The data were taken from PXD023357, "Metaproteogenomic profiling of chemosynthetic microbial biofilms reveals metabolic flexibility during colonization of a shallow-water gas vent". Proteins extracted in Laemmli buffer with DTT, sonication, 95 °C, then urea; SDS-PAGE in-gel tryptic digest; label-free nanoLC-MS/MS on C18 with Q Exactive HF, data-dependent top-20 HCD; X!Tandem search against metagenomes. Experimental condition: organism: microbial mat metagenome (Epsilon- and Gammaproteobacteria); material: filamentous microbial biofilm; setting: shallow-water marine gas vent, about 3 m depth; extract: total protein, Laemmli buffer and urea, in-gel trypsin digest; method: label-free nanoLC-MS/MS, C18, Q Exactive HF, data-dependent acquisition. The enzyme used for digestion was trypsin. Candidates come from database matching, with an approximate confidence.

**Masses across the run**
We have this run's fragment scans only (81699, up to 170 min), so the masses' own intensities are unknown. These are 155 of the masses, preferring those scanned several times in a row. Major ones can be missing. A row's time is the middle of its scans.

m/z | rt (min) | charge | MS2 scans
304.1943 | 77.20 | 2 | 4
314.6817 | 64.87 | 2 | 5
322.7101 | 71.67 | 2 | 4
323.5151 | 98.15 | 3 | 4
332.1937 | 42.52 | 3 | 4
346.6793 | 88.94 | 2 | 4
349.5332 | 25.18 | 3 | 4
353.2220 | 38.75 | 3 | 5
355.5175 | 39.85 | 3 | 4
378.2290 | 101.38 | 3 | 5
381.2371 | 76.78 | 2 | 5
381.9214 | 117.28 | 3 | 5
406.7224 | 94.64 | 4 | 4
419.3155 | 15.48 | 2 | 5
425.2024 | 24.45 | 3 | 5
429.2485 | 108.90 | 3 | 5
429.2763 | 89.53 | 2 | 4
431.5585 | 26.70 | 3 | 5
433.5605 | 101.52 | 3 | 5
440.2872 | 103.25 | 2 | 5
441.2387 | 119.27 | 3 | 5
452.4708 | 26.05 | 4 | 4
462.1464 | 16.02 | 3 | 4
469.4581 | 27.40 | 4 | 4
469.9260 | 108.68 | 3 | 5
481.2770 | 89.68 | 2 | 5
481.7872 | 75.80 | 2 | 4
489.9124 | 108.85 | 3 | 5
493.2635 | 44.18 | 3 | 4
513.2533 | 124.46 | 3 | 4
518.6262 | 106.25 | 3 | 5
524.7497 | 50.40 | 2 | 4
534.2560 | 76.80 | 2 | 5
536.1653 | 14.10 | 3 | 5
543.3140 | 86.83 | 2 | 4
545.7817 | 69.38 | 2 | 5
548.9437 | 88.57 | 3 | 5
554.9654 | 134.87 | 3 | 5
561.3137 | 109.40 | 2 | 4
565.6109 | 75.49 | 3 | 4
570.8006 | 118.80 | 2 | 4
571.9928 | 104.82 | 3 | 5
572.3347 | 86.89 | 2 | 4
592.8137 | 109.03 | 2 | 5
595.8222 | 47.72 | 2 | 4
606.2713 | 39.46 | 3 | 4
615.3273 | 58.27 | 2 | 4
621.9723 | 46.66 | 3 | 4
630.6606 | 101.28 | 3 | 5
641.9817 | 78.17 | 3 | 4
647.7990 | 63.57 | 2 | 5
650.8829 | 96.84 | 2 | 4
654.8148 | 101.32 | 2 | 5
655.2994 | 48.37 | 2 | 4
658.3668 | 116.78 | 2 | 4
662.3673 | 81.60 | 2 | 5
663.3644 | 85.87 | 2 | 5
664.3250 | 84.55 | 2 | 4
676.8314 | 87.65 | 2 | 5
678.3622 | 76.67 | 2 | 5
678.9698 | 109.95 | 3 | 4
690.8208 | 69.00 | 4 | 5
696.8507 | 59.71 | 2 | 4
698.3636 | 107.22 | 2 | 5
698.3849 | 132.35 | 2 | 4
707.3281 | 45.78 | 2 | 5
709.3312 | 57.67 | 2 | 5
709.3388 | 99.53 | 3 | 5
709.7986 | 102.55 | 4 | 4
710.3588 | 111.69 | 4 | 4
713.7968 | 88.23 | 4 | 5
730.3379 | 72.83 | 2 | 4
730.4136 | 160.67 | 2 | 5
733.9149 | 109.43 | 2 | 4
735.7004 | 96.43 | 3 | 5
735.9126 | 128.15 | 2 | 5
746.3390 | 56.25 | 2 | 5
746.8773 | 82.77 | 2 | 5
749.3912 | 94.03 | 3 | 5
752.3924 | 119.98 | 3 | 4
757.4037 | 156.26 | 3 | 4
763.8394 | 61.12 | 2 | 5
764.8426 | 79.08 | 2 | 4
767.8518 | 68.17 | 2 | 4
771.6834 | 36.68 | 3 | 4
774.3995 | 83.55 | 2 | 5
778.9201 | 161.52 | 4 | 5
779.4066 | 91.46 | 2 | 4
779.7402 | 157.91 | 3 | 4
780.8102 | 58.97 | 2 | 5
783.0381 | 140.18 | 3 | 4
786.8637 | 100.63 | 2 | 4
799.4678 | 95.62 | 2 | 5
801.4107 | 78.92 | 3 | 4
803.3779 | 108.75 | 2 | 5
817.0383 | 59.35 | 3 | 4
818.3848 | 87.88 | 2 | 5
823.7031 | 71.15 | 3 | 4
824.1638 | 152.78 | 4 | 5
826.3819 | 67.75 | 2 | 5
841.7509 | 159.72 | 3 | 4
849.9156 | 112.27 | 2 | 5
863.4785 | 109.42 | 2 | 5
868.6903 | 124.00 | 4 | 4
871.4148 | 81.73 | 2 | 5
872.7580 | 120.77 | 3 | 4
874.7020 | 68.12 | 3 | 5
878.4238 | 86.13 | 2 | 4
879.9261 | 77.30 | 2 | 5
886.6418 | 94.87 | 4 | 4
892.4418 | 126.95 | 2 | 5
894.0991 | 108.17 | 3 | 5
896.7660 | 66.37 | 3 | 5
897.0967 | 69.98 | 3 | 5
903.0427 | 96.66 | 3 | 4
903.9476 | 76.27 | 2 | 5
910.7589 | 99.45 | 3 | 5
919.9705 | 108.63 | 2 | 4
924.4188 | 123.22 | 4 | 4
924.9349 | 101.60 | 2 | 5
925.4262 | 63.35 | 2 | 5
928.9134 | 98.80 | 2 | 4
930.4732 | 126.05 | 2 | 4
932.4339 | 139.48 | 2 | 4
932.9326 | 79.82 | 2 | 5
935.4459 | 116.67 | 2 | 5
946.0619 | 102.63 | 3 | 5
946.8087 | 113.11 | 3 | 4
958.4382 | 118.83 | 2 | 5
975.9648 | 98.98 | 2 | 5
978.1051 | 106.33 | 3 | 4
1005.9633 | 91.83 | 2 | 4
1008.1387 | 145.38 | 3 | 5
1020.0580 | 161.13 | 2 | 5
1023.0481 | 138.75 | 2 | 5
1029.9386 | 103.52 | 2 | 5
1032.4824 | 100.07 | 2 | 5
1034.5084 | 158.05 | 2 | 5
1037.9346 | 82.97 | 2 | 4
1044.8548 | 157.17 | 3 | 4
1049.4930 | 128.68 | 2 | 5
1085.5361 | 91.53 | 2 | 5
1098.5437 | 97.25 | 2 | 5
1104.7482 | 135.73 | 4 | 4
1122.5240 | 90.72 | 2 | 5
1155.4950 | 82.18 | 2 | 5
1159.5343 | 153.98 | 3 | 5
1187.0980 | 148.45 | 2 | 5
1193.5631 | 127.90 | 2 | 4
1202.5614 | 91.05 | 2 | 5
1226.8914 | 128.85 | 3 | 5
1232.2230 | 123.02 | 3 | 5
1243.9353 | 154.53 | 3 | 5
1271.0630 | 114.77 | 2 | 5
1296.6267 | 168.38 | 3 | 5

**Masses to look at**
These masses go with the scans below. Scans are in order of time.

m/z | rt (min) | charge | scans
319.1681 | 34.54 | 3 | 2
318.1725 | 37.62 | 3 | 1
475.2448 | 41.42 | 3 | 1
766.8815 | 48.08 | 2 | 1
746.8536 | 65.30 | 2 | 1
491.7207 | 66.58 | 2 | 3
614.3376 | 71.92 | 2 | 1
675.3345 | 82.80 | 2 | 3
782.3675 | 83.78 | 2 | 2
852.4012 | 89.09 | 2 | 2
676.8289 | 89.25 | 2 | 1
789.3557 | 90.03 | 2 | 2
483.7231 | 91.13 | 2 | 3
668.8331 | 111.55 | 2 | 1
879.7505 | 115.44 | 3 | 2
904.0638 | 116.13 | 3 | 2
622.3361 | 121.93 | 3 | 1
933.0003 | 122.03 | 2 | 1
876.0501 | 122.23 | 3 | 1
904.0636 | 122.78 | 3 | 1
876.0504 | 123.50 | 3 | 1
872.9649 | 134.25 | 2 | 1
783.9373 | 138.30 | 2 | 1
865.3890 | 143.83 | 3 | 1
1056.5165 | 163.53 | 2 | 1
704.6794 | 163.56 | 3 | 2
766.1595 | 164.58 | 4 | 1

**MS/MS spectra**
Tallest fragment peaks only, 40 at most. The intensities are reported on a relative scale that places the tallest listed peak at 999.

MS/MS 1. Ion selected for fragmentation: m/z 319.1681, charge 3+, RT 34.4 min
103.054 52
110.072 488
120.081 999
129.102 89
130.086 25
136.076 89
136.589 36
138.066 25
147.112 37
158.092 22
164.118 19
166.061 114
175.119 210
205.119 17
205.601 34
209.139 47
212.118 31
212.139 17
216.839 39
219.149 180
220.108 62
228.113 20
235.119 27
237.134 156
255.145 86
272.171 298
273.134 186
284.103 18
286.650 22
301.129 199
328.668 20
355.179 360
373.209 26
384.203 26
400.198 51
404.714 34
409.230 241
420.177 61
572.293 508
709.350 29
Top hit: FVHYHPR [99%]
Labelled peaks: 110.072 (immonium H), 120.081 (immonium F), 136.076 (immonium Y), 136.589 (y2(2+)), 158.092 (y1-17), 175.119 (y1), 205.119 (y3(2+)), 209.139 (internal-VH-28), 219.149 (a2), 235.119 (internal-HP), 237.134 (internal-VH), 255.145 (y2-17), 272.171 (y2), 273.134 (internal-HY-28), 286.650 (y4(2+)), 301.129 (internal-HY), 355.179 (y5(2+)), 384.203 (b3), 400.198 (internal-VHY), 404.714 (y6(2+)), 409.230 (y3), 572.293 (y4), 709.350 (y5)

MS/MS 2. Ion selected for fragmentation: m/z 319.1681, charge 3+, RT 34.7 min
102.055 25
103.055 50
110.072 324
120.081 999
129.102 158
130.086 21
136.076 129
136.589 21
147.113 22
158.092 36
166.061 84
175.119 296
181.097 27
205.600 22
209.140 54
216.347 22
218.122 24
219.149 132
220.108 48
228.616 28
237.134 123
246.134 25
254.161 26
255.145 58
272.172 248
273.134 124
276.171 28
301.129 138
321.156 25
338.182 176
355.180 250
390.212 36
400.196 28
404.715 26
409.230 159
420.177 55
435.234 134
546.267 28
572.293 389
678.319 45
Same precursor as scan 1 and at about the same time. Shared peaks include that scan's y1, y2, y2(2+), y3, y4, y5(2+) and y6(2+).
Top hit: FVHYHPR [99%]
Labelled peaks: 110.072 (immonium H), 120.081 (immonium F), 136.076 (immonium Y), 136.589 (y2(2+)), 158.092 (y1-17), 175.119 (y1), 209.140 (internal-VH-28), 219.149 (a2), 237.134 (internal-VH), 254.161 (y2-18), 255.145 (y2-17), 272.172 (y2), 273.134 (internal-HY-28), 301.129 (internal-HY), 355.180 (y5(2+)), 400.196 (internal-VHY), 404.715 (y6(2+)), 409.230 (y3), 572.293 (y4)

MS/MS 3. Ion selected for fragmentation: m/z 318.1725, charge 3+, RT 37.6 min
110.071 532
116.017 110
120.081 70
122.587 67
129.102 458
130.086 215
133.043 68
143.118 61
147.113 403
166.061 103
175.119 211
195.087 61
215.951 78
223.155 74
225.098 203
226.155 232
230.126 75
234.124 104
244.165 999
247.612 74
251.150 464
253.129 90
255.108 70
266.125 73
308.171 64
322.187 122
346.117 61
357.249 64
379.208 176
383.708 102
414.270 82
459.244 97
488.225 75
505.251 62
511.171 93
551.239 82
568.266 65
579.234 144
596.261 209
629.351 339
Top hit: LHQC[Carbamidomethyl]GLPK [99%]
Labelled peaks: 110.071 (immonium H), 122.587 (y2(2+)), 129.102 (y1-18), 130.086 (y1-17), 133.043 (immonium C(cam)), 147.113 (y1), 223.155 (a2), 226.155 (y2-18), 244.165 (y2), 251.150 (b2), 266.125 (internal-HQ), 346.117 (internal-QC[Carbamidomethyl]G), 357.249 (y3), 379.208 (b3), 414.270 (y4), 568.266 (a5), 579.234 (b5-17), 596.261 (b5)

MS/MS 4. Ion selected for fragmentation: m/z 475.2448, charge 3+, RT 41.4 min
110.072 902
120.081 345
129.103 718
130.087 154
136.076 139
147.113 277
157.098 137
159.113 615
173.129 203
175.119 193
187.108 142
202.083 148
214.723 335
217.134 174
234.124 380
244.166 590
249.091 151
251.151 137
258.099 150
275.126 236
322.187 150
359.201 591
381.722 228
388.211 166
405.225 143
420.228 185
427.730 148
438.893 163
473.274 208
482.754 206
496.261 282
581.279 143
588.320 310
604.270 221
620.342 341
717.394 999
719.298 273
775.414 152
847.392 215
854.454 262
Top hit: M[Oxidation]TAIHHPFTQPK [99%]
Labelled peaks: 110.072 (immonium H), 120.081 (immonium F), 129.103 (y1-18), 130.087 (y1-17), 147.113 (y1), 244.166 (y2), 249.091 (b2), 251.151 (internal-IH), 275.126 (internal-HH), 322.187 (internal-AIH), 359.201 (y6(2+)), 388.211 (internal-IHH), 427.730 (y7(2+)), 473.274 (y4), 496.261 (y8(2+)), 588.320 (y10(2+)), 620.342 (y5), 717.394 (y6), 854.454 (y7)

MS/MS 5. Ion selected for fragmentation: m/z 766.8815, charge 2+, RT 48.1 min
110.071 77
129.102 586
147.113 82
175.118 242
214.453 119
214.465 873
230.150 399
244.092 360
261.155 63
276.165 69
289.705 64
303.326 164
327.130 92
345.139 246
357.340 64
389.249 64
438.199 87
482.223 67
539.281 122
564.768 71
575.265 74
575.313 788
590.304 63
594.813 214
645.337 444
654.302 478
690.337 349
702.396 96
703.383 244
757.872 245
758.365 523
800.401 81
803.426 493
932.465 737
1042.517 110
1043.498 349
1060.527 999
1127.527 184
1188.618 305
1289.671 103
Top hit: unknown

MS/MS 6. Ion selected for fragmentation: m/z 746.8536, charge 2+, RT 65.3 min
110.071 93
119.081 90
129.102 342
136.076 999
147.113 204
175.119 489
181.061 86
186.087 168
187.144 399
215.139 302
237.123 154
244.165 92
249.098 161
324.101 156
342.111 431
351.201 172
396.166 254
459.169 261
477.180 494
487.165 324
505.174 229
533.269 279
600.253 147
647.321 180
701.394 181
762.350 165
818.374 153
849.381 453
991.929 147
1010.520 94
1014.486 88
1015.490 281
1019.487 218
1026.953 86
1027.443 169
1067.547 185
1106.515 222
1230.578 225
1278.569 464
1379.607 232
Top hit: ITGS[Formyl]SGLSDEEIEK [85%]
Labelled peaks: 129.102 (y1-18), 147.113 (y1), 187.144 (a2), 215.139 (b2), 244.165 (a3), 647.321 (y5), 762.350 (y6), 849.381 (y7), 1019.487 (y9), 1106.515 (y10), 1278.569 (y12), 1379.607 (y13)

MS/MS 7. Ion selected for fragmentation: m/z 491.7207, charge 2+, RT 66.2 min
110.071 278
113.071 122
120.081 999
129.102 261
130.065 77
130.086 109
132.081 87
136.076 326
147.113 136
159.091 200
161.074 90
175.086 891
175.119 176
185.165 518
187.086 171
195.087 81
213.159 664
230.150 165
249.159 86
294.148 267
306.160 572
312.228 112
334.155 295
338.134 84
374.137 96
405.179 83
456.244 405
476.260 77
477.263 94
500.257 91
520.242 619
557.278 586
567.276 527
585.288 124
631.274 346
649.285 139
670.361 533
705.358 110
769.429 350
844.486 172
Top hit: FWEPEM[Oxidation]K [75%]
Labelled peaks: 120.081 (immonium F), 129.102 (y1-18), 130.086 (y1-17), 147.113 (y1), 159.091 (immonium W), 230.150 (y2-64), 294.148 (y2), 306.160 (a2), 334.155 (b2), 374.137 (internal-PEM[Oxidation]), 405.179 (y3-18), 456.244 (y4-64), 520.242 (y4), 585.288 (y5-64), 631.274 (y5-18), 649.285 (y5)

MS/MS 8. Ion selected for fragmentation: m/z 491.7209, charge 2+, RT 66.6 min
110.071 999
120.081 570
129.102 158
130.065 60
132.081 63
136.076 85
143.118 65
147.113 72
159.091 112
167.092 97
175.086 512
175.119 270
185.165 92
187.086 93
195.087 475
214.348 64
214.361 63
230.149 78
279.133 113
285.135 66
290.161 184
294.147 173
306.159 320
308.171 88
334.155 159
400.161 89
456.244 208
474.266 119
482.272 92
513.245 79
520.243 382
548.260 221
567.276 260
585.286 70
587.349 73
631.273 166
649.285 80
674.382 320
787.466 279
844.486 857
Top hit: FWEPEM[Oxidation]K [75%]
Labelled peaks: 120.081 (immonium F), 129.102 (y1-18), 147.113 (y1), 159.091 (immonium W), 230.149 (y2-64), 294.147 (y2), 306.159 (a2), 334.155 (b2), 456.244 (y4-64), 520.243 (y4), 585.286 (y5-64), 631.273 (y5-18), 649.285 (y5)

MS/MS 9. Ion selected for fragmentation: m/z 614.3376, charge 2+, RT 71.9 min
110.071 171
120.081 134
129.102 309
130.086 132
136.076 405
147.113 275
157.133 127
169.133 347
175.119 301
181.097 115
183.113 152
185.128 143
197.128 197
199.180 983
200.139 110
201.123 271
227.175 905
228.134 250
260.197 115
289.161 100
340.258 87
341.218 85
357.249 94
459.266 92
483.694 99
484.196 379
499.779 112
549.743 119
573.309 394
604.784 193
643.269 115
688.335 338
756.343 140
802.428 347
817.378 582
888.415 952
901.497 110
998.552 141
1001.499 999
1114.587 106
Top hit: LILAEDNAVNR [99%]
Labelled peaks: 157.133 (internal-LA-28), 175.119 (y1), 185.128 (internal-LA), 199.180 (a2), 227.175 (b2), 289.161 (y2), 340.258 (b3), 459.266 (y4), 573.309 (y5), 688.335 (y6), 817.378 (y7), 888.415 (y8), 1001.499 (y9), 1114.587 (y10)

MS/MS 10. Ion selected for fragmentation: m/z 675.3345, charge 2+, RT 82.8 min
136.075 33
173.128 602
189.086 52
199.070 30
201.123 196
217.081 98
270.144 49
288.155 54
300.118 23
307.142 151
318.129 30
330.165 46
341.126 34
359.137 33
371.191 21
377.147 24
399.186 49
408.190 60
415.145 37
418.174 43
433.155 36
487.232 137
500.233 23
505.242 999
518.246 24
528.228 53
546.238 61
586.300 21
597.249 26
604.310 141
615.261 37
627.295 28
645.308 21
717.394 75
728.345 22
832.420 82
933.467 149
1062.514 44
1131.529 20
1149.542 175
Top hit: no peptide assigned

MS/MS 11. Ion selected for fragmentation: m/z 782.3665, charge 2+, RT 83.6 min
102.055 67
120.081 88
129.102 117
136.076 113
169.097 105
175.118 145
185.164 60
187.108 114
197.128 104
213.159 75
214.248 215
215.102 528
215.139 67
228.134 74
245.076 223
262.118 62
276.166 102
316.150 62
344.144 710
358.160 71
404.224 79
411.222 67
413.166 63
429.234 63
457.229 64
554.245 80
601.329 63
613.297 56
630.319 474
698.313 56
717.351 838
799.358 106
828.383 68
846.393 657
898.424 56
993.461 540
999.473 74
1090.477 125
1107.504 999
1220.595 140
Top hit: no confident match

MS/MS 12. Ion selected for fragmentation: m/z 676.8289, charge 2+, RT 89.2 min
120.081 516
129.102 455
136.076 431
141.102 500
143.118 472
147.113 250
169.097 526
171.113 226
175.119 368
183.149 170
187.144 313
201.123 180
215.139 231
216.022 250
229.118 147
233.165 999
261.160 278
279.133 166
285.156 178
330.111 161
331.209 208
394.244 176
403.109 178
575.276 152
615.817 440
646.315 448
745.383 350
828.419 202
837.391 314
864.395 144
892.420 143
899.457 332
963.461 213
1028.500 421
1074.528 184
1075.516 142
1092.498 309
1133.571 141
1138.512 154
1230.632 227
Top hit: FIEAM[Oxidation]VAEDVGR [99%]
Labelled peaks: 120.081 (immonium F), 175.119 (y1), 233.165 (a2), 261.160 (b2), 331.209 (y3), 575.276 (y5), 646.315 (y6), 745.383 (y7), 828.419 (y8-64), 892.420 (y8), 899.457 (y9-64), 963.461 (y9), 1028.500 (y10-64), 1092.498 (y10)

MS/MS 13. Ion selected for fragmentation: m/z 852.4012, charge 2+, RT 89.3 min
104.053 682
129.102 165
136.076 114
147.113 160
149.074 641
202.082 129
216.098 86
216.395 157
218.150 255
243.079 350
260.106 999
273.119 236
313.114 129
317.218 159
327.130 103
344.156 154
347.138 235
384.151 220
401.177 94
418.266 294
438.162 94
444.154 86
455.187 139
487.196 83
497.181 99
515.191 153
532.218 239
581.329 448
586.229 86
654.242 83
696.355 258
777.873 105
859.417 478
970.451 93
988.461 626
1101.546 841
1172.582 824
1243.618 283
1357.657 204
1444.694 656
Top hit: MQSNAALEYDYTVAK [99%]
Labelled peaks: 104.053 (immonium M), 129.102 (y1-18), 136.076 (immonium Y), 147.113 (y1), 202.082 (internal-SN), 216.098 (internal-QS), 218.150 (y2), 243.079 (b2-17), 260.106 (b2), 273.119 (internal-SNA), 317.218 (y3), 344.156 (internal-SNAA), 347.138 (b3), 401.177 (internal-QSNA), 418.266 (y4), 444.154 (b4-17), 515.191 (b5-17), 532.218 (b5), 581.329 (y5), 586.229 (b6-17), 696.355 (y6), 777.873 (y14-18(2+)), 859.417 (y7), 970.451 (y8-18), 988.461 (y8), 1101.546 (y9), 1172.582 (y10), 1243.618 (y11), 1357.657 (y12), 1444.694 (y13)

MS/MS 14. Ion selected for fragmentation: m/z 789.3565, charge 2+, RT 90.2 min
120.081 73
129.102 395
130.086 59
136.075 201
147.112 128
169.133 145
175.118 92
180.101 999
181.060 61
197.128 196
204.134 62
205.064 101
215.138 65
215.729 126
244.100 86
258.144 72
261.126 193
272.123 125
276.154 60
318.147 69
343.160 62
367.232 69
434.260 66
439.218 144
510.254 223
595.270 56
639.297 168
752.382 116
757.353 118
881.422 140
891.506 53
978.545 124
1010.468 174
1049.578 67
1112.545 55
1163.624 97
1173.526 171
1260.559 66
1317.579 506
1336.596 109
Top hit: LM[Oxidation]GSYEEIEAYEK [99%]
Labelled peaks: 129.102 (y1-18), 130.086 (y1-17), 136.075 (immonium Y), 147.112 (y1), 197.128 (b2-64), 205.064 (internal-M[Oxidation]G), 258.144 (y2-18), 261.126 (b2), 276.154 (y2), 318.147 (b3), 439.218 (y3), 510.254 (y4), 639.297 (y5), 752.382 (y6), 757.353 (prec-64(2+)), 881.422 (y7), 1010.468 (y8), 1173.526 (y9), 1260.559 (y10), 1317.579 (y11)

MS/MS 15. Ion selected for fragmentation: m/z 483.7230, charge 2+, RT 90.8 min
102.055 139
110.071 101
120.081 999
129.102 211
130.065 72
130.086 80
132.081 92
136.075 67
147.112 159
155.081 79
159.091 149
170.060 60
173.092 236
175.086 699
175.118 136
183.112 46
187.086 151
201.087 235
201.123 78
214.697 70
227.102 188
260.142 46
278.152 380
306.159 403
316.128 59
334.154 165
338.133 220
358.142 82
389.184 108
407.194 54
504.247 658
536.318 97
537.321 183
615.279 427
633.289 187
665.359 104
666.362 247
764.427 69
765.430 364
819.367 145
Top hit: FWEPEMK [98%]
Labelled peaks: 102.055 (immonium E), 120.081 (immonium F), 129.102 (y1-18), 130.086 (y1-17), 147.112 (y1), 159.091 (immonium W), 227.102 (internal-EP), 260.142 (y2-18), 278.152 (y2), 306.159 (a2), 316.128 (internal-WE), 334.154 (b2), 358.142 (internal-PEM), 389.184 (y3-18), 407.194 (y3), 504.247 (y4), 615.279 (y5-18), 633.289 (y5), 819.367 (y6)

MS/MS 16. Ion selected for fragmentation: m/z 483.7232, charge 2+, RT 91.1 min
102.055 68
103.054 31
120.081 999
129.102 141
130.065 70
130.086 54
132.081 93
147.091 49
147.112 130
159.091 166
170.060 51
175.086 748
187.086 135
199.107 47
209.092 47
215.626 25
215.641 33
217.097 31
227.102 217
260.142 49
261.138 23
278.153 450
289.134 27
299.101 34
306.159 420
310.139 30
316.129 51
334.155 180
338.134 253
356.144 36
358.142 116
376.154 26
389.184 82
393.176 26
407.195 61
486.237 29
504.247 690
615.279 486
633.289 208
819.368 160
The same precursor as scan 15 and at about the same time. The peaks in common include that scan's b2, y1, y2, y3, y4, y5 and y6.
Top hit: FWEPEMK [98%]
Labelled peaks: 102.055 (immonium E), 120.081 (immonium F), 129.102 (y1-18), 130.086 (y1-17), 147.112 (y1), 159.091 (immonium W), 199.107 (internal-EP-28), 209.092 (internal-EP-18), 227.102 (internal-EP), 260.142 (y2-18), 278.153 (y2), 306.159 (a2), 316.129 (internal-WE), 334.155 (b2), 338.134 (internal-EPE-18), 356.144 (internal-EPE), 358.142 (internal-PEM), 389.184 (y3-18), 407.195 (y3), 486.237 (y4-18), 504.247 (y4), 615.279 (y5-18), 633.289 (y5), 819.368 (y6)

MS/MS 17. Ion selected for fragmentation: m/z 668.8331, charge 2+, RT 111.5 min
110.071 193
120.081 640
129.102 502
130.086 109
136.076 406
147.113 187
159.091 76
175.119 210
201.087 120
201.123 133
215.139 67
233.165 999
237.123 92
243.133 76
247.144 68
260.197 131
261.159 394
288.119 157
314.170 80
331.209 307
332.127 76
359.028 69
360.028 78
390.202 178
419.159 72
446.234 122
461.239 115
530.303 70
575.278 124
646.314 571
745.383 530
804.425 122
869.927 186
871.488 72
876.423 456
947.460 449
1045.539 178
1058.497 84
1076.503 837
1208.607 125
Relative to scan 12, this peptide measures about 15.99 Da lighter. Shared peaks include that scan's b2, y1, y3, y5, y6 and y7. Moved by the same mass: that scan's y8 to 876.423, y9 to 947.460, y10 to 1076.503.
Top hit: FIEAMVAEDVGR [99%]
Labelled peaks: 120.081 (immonium F), 175.119 (y1), 201.087 (internal-EA), 215.139 (internal-IE-28), 233.165 (a2), 243.133 (internal-IE), 261.159 (b2), 314.170 (internal-IEA), 331.209 (y3), 332.127 (internal-EAM), 390.202 (b3), 446.234 (y4), 461.239 (b4), 575.278 (y5), 646.314 (y6), 745.383 (y7), 876.423 (y8), 947.460 (y9), 1058.497 (y10-18), 1076.503 (y10)

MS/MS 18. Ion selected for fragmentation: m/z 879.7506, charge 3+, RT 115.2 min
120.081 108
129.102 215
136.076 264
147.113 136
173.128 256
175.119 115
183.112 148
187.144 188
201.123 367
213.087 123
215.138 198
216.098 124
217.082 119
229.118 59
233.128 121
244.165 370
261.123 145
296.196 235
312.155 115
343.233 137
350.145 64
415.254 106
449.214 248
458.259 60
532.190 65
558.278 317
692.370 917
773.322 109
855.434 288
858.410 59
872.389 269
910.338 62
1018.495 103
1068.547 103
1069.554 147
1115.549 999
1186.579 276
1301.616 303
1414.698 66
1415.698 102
Top hit: VTITNYEGSEEIDAPYYPHDVPK [99%]
Labelled peaks: 129.102 (y1-18), 136.076 (immonium Y), 147.113 (y1), 173.128 (a2), 183.112 (b2-18), 187.144 (internal-TI-28), 201.123 (b2), 215.138 (internal-TI), 216.098 (internal-TN), 217.082 (internal-SE), 229.118 (internal-ID), 233.128 (internal-PY-28), 244.165 (y2), 261.123 (internal-PY), 296.196 (b3-18), 312.155 (internal-DVP), 343.233 (y3), 350.145 (internal-PHD), 415.254 (b4), 449.214 (internal-PHDV), 458.259 (y4), 558.278 (y9(2+)), 773.322 (internal-PYYPHD), 855.434 (y7), 1018.495 (y8), 1115.549 (y9), 1186.579 (y10), 1301.616 (y11), 1414.698 (y12), 1415.698 (y12+i)

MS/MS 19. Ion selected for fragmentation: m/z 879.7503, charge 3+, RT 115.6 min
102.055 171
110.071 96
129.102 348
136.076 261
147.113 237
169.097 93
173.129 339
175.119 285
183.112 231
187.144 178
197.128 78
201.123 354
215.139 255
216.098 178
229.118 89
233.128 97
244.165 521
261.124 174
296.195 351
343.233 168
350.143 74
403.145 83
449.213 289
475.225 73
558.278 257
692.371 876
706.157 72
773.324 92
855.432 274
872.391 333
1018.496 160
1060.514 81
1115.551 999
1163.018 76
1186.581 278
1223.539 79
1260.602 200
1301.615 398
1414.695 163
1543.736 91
Same precursor as scan 18 and at about the same time. Recurring here: scan 18's y3, y7, y8, y9, y9(2+), y10, y11 and y12.
Top hit: VTITNYEGSEEIDAPYYPHDVPK [99%]
Labelled peaks: 102.055 (immonium E), 110.071 (immonium H), 129.102 (y1-18), 136.076 (immonium Y), 147.113 (y1), 169.097 (internal-AP), 173.129 (a2), 183.112 (b2-18), 187.144 (internal-TI-28), 197.128 (internal-VP), 201.123 (b2), 215.139 (internal-TI), 216.098 (internal-TN), 229.118 (internal-ID), 233.128 (internal-PY-28), 244.165 (y2), 261.124 (internal-PY), 296.195 (b3-18), 343.233 (y3), 350.143 (internal-PHD), 403.145 (internal-EGSE), 449.213 (internal-PHDV), 558.278 (y9(2+)), 773.324 (internal-PYYPHD), 855.432 (y7), 1018.496 (y8), 1115.551 (y9), 1186.581 (y10), 1223.539 (b11), 1301.615 (y11), 1414.695 (y12), 1543.736 (y13)

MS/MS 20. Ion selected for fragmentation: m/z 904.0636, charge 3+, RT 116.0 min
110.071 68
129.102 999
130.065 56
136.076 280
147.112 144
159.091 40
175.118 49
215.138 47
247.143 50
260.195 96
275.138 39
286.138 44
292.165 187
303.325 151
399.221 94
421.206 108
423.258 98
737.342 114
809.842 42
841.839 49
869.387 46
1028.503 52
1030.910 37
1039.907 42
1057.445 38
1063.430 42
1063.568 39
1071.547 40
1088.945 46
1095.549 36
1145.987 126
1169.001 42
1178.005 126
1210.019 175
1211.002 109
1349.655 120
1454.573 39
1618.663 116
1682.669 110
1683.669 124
Top hit: YKELVEEHPMC[Carbamidomethyl]SGC[Carbamidomethyl]WM[Oxidation]AYYIK [80%] or YKELVEEHPM[Oxidation]C[Carbamidomethyl]SGC[Carbamidomethyl]WMAYYIK [10%]
The site of the modification is ambiguous.
Labelled peaks (top candidate): 110.071 (immonium H), 129.102 (y1-18), 136.076 (immonium Y), 147.112 (y1), 159.091 (immonium W), 260.195 (y2), 275.138 (b2-17), 292.165 (b2), 421.206 (b3), 423.258 (y3), 809.842 (y13-64(2+)), 841.839 (y13(2+)), 1028.503 (b8), 1088.945 (y17(2+)), 1178.005 (y19-64(2+)), 1210.019 (y19(2+)), 1454.573 (y11), 1682.669 (y13), 1683.669 (y13+i)

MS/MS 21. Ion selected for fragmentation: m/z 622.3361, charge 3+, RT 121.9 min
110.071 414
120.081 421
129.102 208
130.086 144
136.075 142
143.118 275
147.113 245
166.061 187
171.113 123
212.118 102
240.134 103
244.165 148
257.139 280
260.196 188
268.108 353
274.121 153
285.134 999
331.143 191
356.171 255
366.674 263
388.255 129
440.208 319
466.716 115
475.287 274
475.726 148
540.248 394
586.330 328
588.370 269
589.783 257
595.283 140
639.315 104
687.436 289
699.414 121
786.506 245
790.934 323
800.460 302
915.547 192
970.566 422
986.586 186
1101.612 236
Top hit: FHALTGHDAEVVLSGALK [99%]
Labelled peaks: 110.071 (immonium H), 120.081 (immonium F), 129.102 (y1-18), 130.086 (y1-17), 147.113 (y1), 257.139 (a2), 260.196 (y2), 285.134 (b2), 356.171 (b3), 388.255 (y4), 440.208 (b8(2+)), 475.287 (y5), 475.726 (b9(2+)), 540.248 (b10(2+)), 588.370 (y6), 589.783 (b11(2+)), 639.315 (b12(2+)), 687.436 (y7), 786.506 (y8), 790.934 (y16(2+)), 915.547 (y9), 986.586 (y10), 1101.612 (y11)

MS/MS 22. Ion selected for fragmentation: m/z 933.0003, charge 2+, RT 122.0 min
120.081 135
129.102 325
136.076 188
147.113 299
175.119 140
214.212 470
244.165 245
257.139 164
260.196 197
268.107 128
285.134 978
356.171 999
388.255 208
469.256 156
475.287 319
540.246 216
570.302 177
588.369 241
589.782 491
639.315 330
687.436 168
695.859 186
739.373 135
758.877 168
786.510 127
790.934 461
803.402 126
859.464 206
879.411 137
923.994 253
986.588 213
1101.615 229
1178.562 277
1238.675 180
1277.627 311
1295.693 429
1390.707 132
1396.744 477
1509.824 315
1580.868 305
Same neutral mass as scan 21, in a different charge state and at about the same time. Recurring here: that scan's y4, y5, y6, y7, y8, y10, y11 and y16(2+).
Top hit: FHALTGHDAEVVLSGALK [99%]
Labelled peaks: 120.081 (immonium F), 129.102 (y1-18), 147.113 (y1), 257.139 (a2), 260.196 (y2), 285.134 (b2), 356.171 (b3), 388.255 (y4), 469.256 (b4), 475.287 (y5), 540.246 (b10(2+)), 570.302 (b5), 588.369 (y6), 589.782 (b11(2+)), 639.315 (b12(2+)), 687.436 (y7), 695.859 (b13(2+)), 739.373 (b14(2+)), 758.877 (b15-18(2+)), 786.510 (y8), 790.934 (y16(2+)), 803.402 (b16(2+)), 859.464 (y17(2+)), 879.411 (b8), 923.994 (prec-18(2+)), 986.588 (y10), 1101.615 (y11), 1178.562 (b11), 1238.675 (y12), 1277.627 (b12), 1295.693 (y13), 1390.707 (b13), 1396.744 (y14), 1509.824 (y15), 1580.868 (y16)

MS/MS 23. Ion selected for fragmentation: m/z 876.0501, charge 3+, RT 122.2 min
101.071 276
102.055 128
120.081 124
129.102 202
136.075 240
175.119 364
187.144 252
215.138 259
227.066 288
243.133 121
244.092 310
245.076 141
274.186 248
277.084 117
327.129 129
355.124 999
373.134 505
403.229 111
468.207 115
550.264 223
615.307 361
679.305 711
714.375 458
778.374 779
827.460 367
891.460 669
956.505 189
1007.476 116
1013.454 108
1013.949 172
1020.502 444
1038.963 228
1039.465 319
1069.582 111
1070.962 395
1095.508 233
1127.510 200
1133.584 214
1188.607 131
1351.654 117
Top hit: EDQLDDEDKEEM[Oxidation]LELVEM[Oxidation]EVR [99%]
Labelled peaks: 101.071 (immonium Q), 102.055 (a1), 175.119 (y1), 215.138 (internal-LE-28), 227.066 (b2-18), 243.133 (internal-LE), 244.092 (internal-DQ), 245.076 (b2), 274.186 (y2), 277.084 (internal-EM[Oxidation]), 355.124 (b3-18), 373.134 (b3), 403.229 (y3), 468.207 (b4-18), 550.264 (y4), 615.307 (y5-64), 679.305 (y5), 714.375 (y6-64), 778.374 (y6), 827.460 (y7-64), 891.460 (y7), 956.505 (y8-64), 1013.454 (y16(2+)), 1013.949 (y16(2+)+i), 1020.502 (y8), 1038.963 (y17-64(2+)), 1039.465 (y17-64(2+)+i), 1069.582 (y9-64), 1070.962 (y17(2+)), 1095.508 (y18-64(2+)), 1127.510 (y18(2+)), 1133.584 (y9)

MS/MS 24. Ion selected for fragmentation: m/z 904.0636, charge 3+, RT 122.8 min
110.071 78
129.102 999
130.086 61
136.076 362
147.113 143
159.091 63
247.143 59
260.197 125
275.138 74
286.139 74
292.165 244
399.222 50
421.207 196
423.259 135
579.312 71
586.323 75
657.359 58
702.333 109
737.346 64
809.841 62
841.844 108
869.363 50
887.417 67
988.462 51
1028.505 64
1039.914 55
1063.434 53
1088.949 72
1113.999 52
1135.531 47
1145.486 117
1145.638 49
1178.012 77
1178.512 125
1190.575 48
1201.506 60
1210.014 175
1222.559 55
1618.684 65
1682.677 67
Top hit: YKELVEEHPMC[Carbamidomethyl]SGC[Carbamidomethyl]WM[Oxidation]AYYIK [50%] or YKELVEEHPM[Oxidation]C[Carbamidomethyl]SGC[Carbamidomethyl]WMAYYIK [40%]
The site of the modification is ambiguous.
Labelled peaks (top candidate): 110.071 (immonium H), 129.102 (y1-18), 130.086 (y1-17), 136.076 (immonium Y), 147.113 (y1), 159.091 (immonium W), 260.197 (y2), 275.138 (b2-17), 292.165 (b2), 421.207 (b3), 423.259 (y3), 586.323 (y4), 657.359 (y5), 809.841 (y13-64(2+)), 841.844 (y13(2+)), 1028.505 (b8), 1088.949 (y17(2+)), 1145.486 (y18(2+)), 1178.012 (y19-64(2+)), 1178.512 (y19-64(2+)+i), 1201.506 (y19-17(2+)), 1210.014 (y19(2+)), 1618.684 (y13-64), 1682.677 (y13)

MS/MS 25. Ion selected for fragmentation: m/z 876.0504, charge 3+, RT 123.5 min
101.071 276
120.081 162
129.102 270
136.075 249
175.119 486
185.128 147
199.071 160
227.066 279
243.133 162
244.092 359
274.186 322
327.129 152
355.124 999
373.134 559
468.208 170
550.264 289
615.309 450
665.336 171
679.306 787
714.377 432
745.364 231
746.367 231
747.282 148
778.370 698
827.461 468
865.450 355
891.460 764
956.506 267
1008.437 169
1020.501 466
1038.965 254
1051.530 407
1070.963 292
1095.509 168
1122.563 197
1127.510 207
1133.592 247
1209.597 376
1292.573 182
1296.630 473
Same precursor as scan 23. Recurring here: scan 23's y4, y5, y6, y7, y8, y9, y17(2+) and y18(2+).
Top hit: EDQLDDEDKEEM[Oxidation]LELVEM[Oxidation]EVR [99%]
Labelled peaks: 101.071 (immonium Q), 175.119 (y1), 227.066 (b2-18), 243.133 (internal-LE), 244.092 (internal-DQ), 274.186 (y2), 355.124 (b3-18), 373.134 (b3), 468.208 (b4-18), 550.264 (y4), 615.309 (y5-64), 679.306 (y5), 714.377 (y6-64), 747.282 (b12(2+)), 778.370 (y6), 827.461 (y7-64), 891.460 (y7), 956.506 (y8-64), 1020.501 (y8), 1038.965 (y17-64(2+)), 1070.963 (y17(2+)), 1095.509 (y18-64(2+)), 1127.510 (y18(2+)), 1133.592 (y9)

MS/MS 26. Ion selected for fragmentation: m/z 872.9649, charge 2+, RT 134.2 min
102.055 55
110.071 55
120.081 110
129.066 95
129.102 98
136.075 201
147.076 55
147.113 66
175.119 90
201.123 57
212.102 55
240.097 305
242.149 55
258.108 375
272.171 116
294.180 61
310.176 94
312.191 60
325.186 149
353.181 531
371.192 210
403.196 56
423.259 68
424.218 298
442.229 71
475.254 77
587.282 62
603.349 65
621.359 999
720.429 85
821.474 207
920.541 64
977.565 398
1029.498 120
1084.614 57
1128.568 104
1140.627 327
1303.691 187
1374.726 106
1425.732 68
Top hit: EQLAYYGVSIPTLYK [99%]
Labelled peaks: 102.055 (a1), 129.102 (y1-18), 136.075 (immonium Y), 147.113 (y1), 201.123 (internal-SI), 240.097 (b2-18), 242.149 (internal-QL), 258.108 (b2), 294.180 (internal-IPT-18), 310.176 (y2), 312.191 (internal-IPT), 353.181 (b3-18), 371.192 (b3), 423.259 (y3), 424.218 (b4-18), 442.229 (b4), 475.254 (internal-PTLY), 587.282 (b5-18), 603.349 (y5-18), 621.359 (y5), 821.474 (y7), 920.541 (y8), 977.565 (y9), 1140.627 (y10), 1303.691 (y11), 1374.726 (y12)

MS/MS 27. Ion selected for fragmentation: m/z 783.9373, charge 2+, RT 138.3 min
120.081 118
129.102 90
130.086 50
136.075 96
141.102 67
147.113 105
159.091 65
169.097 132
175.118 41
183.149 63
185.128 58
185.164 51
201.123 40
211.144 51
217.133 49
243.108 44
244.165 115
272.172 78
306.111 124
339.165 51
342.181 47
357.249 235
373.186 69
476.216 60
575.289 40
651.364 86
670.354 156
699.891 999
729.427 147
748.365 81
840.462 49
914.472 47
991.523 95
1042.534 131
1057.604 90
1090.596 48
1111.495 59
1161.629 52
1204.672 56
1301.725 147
Top hit: PAPPFSIQPFQPIK [99%]
Labelled peaks: 120.081 (immonium F), 129.102 (y1-18), 130.086 (y1-17), 141.102 (a2), 147.113 (y1), 169.097 (b2), 183.149 (internal-PI-28), 201.123 (internal-SI), 211.144 (internal-PI), 342.181 (internal-PPF), 357.249 (y3), 373.186 (internal-QPF), 651.364 (y11(2+)), 670.354 (internal-PPFSIQ), 699.891 (y12(2+)), 729.427 (y6), 840.462 (y7-17), 1057.604 (y9), 1204.672 (y10), 1301.725 (y11)

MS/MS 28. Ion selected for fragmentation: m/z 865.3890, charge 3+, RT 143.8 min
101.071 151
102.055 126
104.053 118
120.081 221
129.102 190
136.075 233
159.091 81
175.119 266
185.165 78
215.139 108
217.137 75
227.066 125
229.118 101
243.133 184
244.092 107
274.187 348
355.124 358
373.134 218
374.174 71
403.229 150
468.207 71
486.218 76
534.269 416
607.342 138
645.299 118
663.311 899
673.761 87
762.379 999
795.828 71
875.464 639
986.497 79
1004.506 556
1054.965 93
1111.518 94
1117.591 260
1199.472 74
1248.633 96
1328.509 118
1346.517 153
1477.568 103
Compared with scan 23, the neutral mass is about 31.98 Da lighter. The peaks in common include that scan's b3, y1, y2 and y3. Shifted by that mass, divided by the ion's charge: scan 23's y17(2+) to 1054.965, y18(2+) to 1111.518.
Top hit: EDQLDDEDKEEMLELVEMEVR [99%]
Labelled peaks: 101.071 (immonium Q), 102.055 (a1), 104.053 (immonium M), 175.119 (y1), 215.139 (internal-LE-28), 227.066 (b2-18), 229.118 (internal-LD), 243.133 (internal-LE), 244.092 (internal-DQ), 274.187 (y2), 355.124 (b3-18), 373.134 (b3), 374.174 (internal-EML), 403.229 (y3), 468.207 (b4-18), 486.218 (b4), 534.269 (y4), 645.299 (y5-18), 663.311 (y5), 673.761 (b11(2+)), 762.379 (y6), 795.828 (b13(2+)), 875.464 (y7), 986.497 (y8-18), 1004.506 (y8), 1054.965 (y17(2+)), 1111.518 (y18(2+)), 1117.591 (y9), 1199.472 (b10-18), 1248.633 (y10), 1328.509 (b11-18), 1346.517 (b11), 1477.568 (b12)

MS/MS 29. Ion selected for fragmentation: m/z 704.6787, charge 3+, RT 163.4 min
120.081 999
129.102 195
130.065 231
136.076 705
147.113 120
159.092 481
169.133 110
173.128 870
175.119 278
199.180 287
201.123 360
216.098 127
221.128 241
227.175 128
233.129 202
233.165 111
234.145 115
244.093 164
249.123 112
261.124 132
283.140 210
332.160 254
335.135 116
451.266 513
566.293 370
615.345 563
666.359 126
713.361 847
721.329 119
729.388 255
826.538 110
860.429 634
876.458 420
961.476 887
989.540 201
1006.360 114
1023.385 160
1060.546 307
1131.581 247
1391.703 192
Top hit: TVGNYWPYAVTFFD[Methyl]YVR [70%] or TVGNYWPYAVTFFDYVR[Methyl] [5%]
The site of the modification is ambiguous.
Labelled peaks (top candidate): 120.081 (immonium F), 136.076 (immonium Y), 159.092 (immonium W), 173.128 (a2), 175.119 (y1), 201.123 (b2), 221.128 (internal-TF-28), 233.129 (internal-PY-28), 249.123 (internal-TF), 261.124 (internal-PY), 332.160 (internal-PYA), 335.135 (internal-GNY), 566.293 (y4), 713.361 (y5), 721.329 (b6), 860.429 (y6), 961.476 (y7), 1060.546 (y8), 1131.581 (y9), 1391.703 (y11)

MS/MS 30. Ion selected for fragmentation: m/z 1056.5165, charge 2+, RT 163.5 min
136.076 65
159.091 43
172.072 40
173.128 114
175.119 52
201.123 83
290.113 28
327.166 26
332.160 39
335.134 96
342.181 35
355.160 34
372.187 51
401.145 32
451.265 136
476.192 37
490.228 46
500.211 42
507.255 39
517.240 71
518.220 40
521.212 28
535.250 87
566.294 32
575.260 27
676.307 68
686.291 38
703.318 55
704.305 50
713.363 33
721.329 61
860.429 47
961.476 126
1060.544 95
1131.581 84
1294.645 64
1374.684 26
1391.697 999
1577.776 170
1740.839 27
Top hit: TVGNYWPYAVTFFD[Methyl]YVR [65%] or TVGNYWPYAVTFFDYVR[Methyl] [10%]
The site of the modification is ambiguous.
Labelled peaks (top candidate): 136.076 (immonium Y), 159.091 (immonium W), 172.072 (internal-GN), 173.128 (a2), 175.119 (y1), 201.123 (b2), 332.160 (internal-PYA), 335.134 (internal-GNY), 355.160 (b4-17), 372.187 (b4), 507.255 (a5), 517.240 (b5-18), 518.220 (b5-17), 521.212 (internal-GNYW), 535.250 (b5), 566.294 (y4), 703.318 (b6-18), 704.305 (b6-17), 713.363 (y5), 721.329 (b6), 860.429 (y6), 961.476 (y7), 1060.544 (y8), 1131.581 (y9), 1294.645 (y10), 1391.697 (y11), 1577.776 (y12), 1740.839 (y13)

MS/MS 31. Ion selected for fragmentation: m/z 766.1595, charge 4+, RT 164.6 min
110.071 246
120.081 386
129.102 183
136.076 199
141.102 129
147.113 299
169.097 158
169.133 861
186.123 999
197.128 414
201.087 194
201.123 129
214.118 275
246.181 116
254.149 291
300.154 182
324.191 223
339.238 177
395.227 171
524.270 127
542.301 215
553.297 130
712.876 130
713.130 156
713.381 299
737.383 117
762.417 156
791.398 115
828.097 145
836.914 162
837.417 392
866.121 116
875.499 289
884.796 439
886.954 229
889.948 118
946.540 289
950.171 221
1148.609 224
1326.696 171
Top hit: NVPVGLGEPVFDRLDADLAHALMSINAVK [90%]
Labelled peaks: 110.071 (immonium H), 120.081 (immonium F), 129.102 (y1-18), 147.113 (y1), 169.133 (internal-VP-28), 186.123 (a2), 197.128 (internal-VP), 201.123 (internal-SI), 214.118 (b2), 246.181 (y2), 254.149 (internal-PVG), 300.154 (internal-LGE), 542.301 (y10(2+)), 553.297 (internal-PVGLGE), 712.876 (y27(4+)), 713.130 (y27(4+)+i), 713.381 (y27(4+)+2i), 762.417 (y7), 828.097 (y23(3+)), 875.499 (y8), 884.796 (y25(3+)), 946.540 (y9), 950.171 (y27(3+)), 1148.609 (y21(2+)), 1326.696 (y25(2+))

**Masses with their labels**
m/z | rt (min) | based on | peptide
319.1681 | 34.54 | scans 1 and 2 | FVHYHPR
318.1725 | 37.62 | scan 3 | LHQC[Carbamidomethyl]GLPK
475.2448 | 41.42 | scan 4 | M[Oxidation]TAIHHPFTQPK
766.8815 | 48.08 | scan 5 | unlabelled
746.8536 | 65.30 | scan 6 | ITGS[Formyl]SGLSDEEIEK
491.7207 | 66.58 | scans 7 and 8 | FWEPEM[Oxidation]K (uncertain)
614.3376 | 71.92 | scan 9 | LILAEDNAVNR
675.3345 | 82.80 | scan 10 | unlabelled
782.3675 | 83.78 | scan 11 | unlabelled
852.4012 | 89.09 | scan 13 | MQSNAALEYDYTVAK
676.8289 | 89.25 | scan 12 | FIEAM[Oxidation]VAEDVGR
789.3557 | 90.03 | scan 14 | LM[Oxidation]GSYEEIEAYEK
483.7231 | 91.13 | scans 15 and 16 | FWEPEMK
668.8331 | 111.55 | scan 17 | FIEAMVAEDVGR
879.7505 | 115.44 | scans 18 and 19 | VTITNYEGSEEIDAPYYPHDVPK
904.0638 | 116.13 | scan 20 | YKELVEEHPMC[Carbamidomethyl]SGC[Carbamidomethyl]WM[Oxidation]AYYIK (site uncertain)
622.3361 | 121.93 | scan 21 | FHALTGHDAEVVLSGALK
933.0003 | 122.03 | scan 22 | FHALTGHDAEVVLSGALK
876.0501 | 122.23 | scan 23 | EDQLDDEDKEEM[Oxidation]LELVEM[Oxidation]EVR
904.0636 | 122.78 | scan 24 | YKELVEEHPMC[Carbamidomethyl]SGC[Carbamidomethyl]WM[Oxidation]AYYIK (site uncertain)
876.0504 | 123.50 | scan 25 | EDQLDDEDKEEM[Oxidation]LELVEM[Oxidation]EVR
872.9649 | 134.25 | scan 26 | EQLAYYGVSIPTLYK
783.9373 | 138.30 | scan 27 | PAPPFSIQPFQPIK
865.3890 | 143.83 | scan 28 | EDQLDDEDKEEMLELVEMEVR
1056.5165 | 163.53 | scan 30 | TVGNYWPYAVTFFD[Methyl]YVR (uncertain)
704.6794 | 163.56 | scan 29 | TVGNYWPYAVTFFD[Methyl]YVR (uncertain)
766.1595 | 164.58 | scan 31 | NVPVGLGEPVFDRLDADLAHALMSINAVK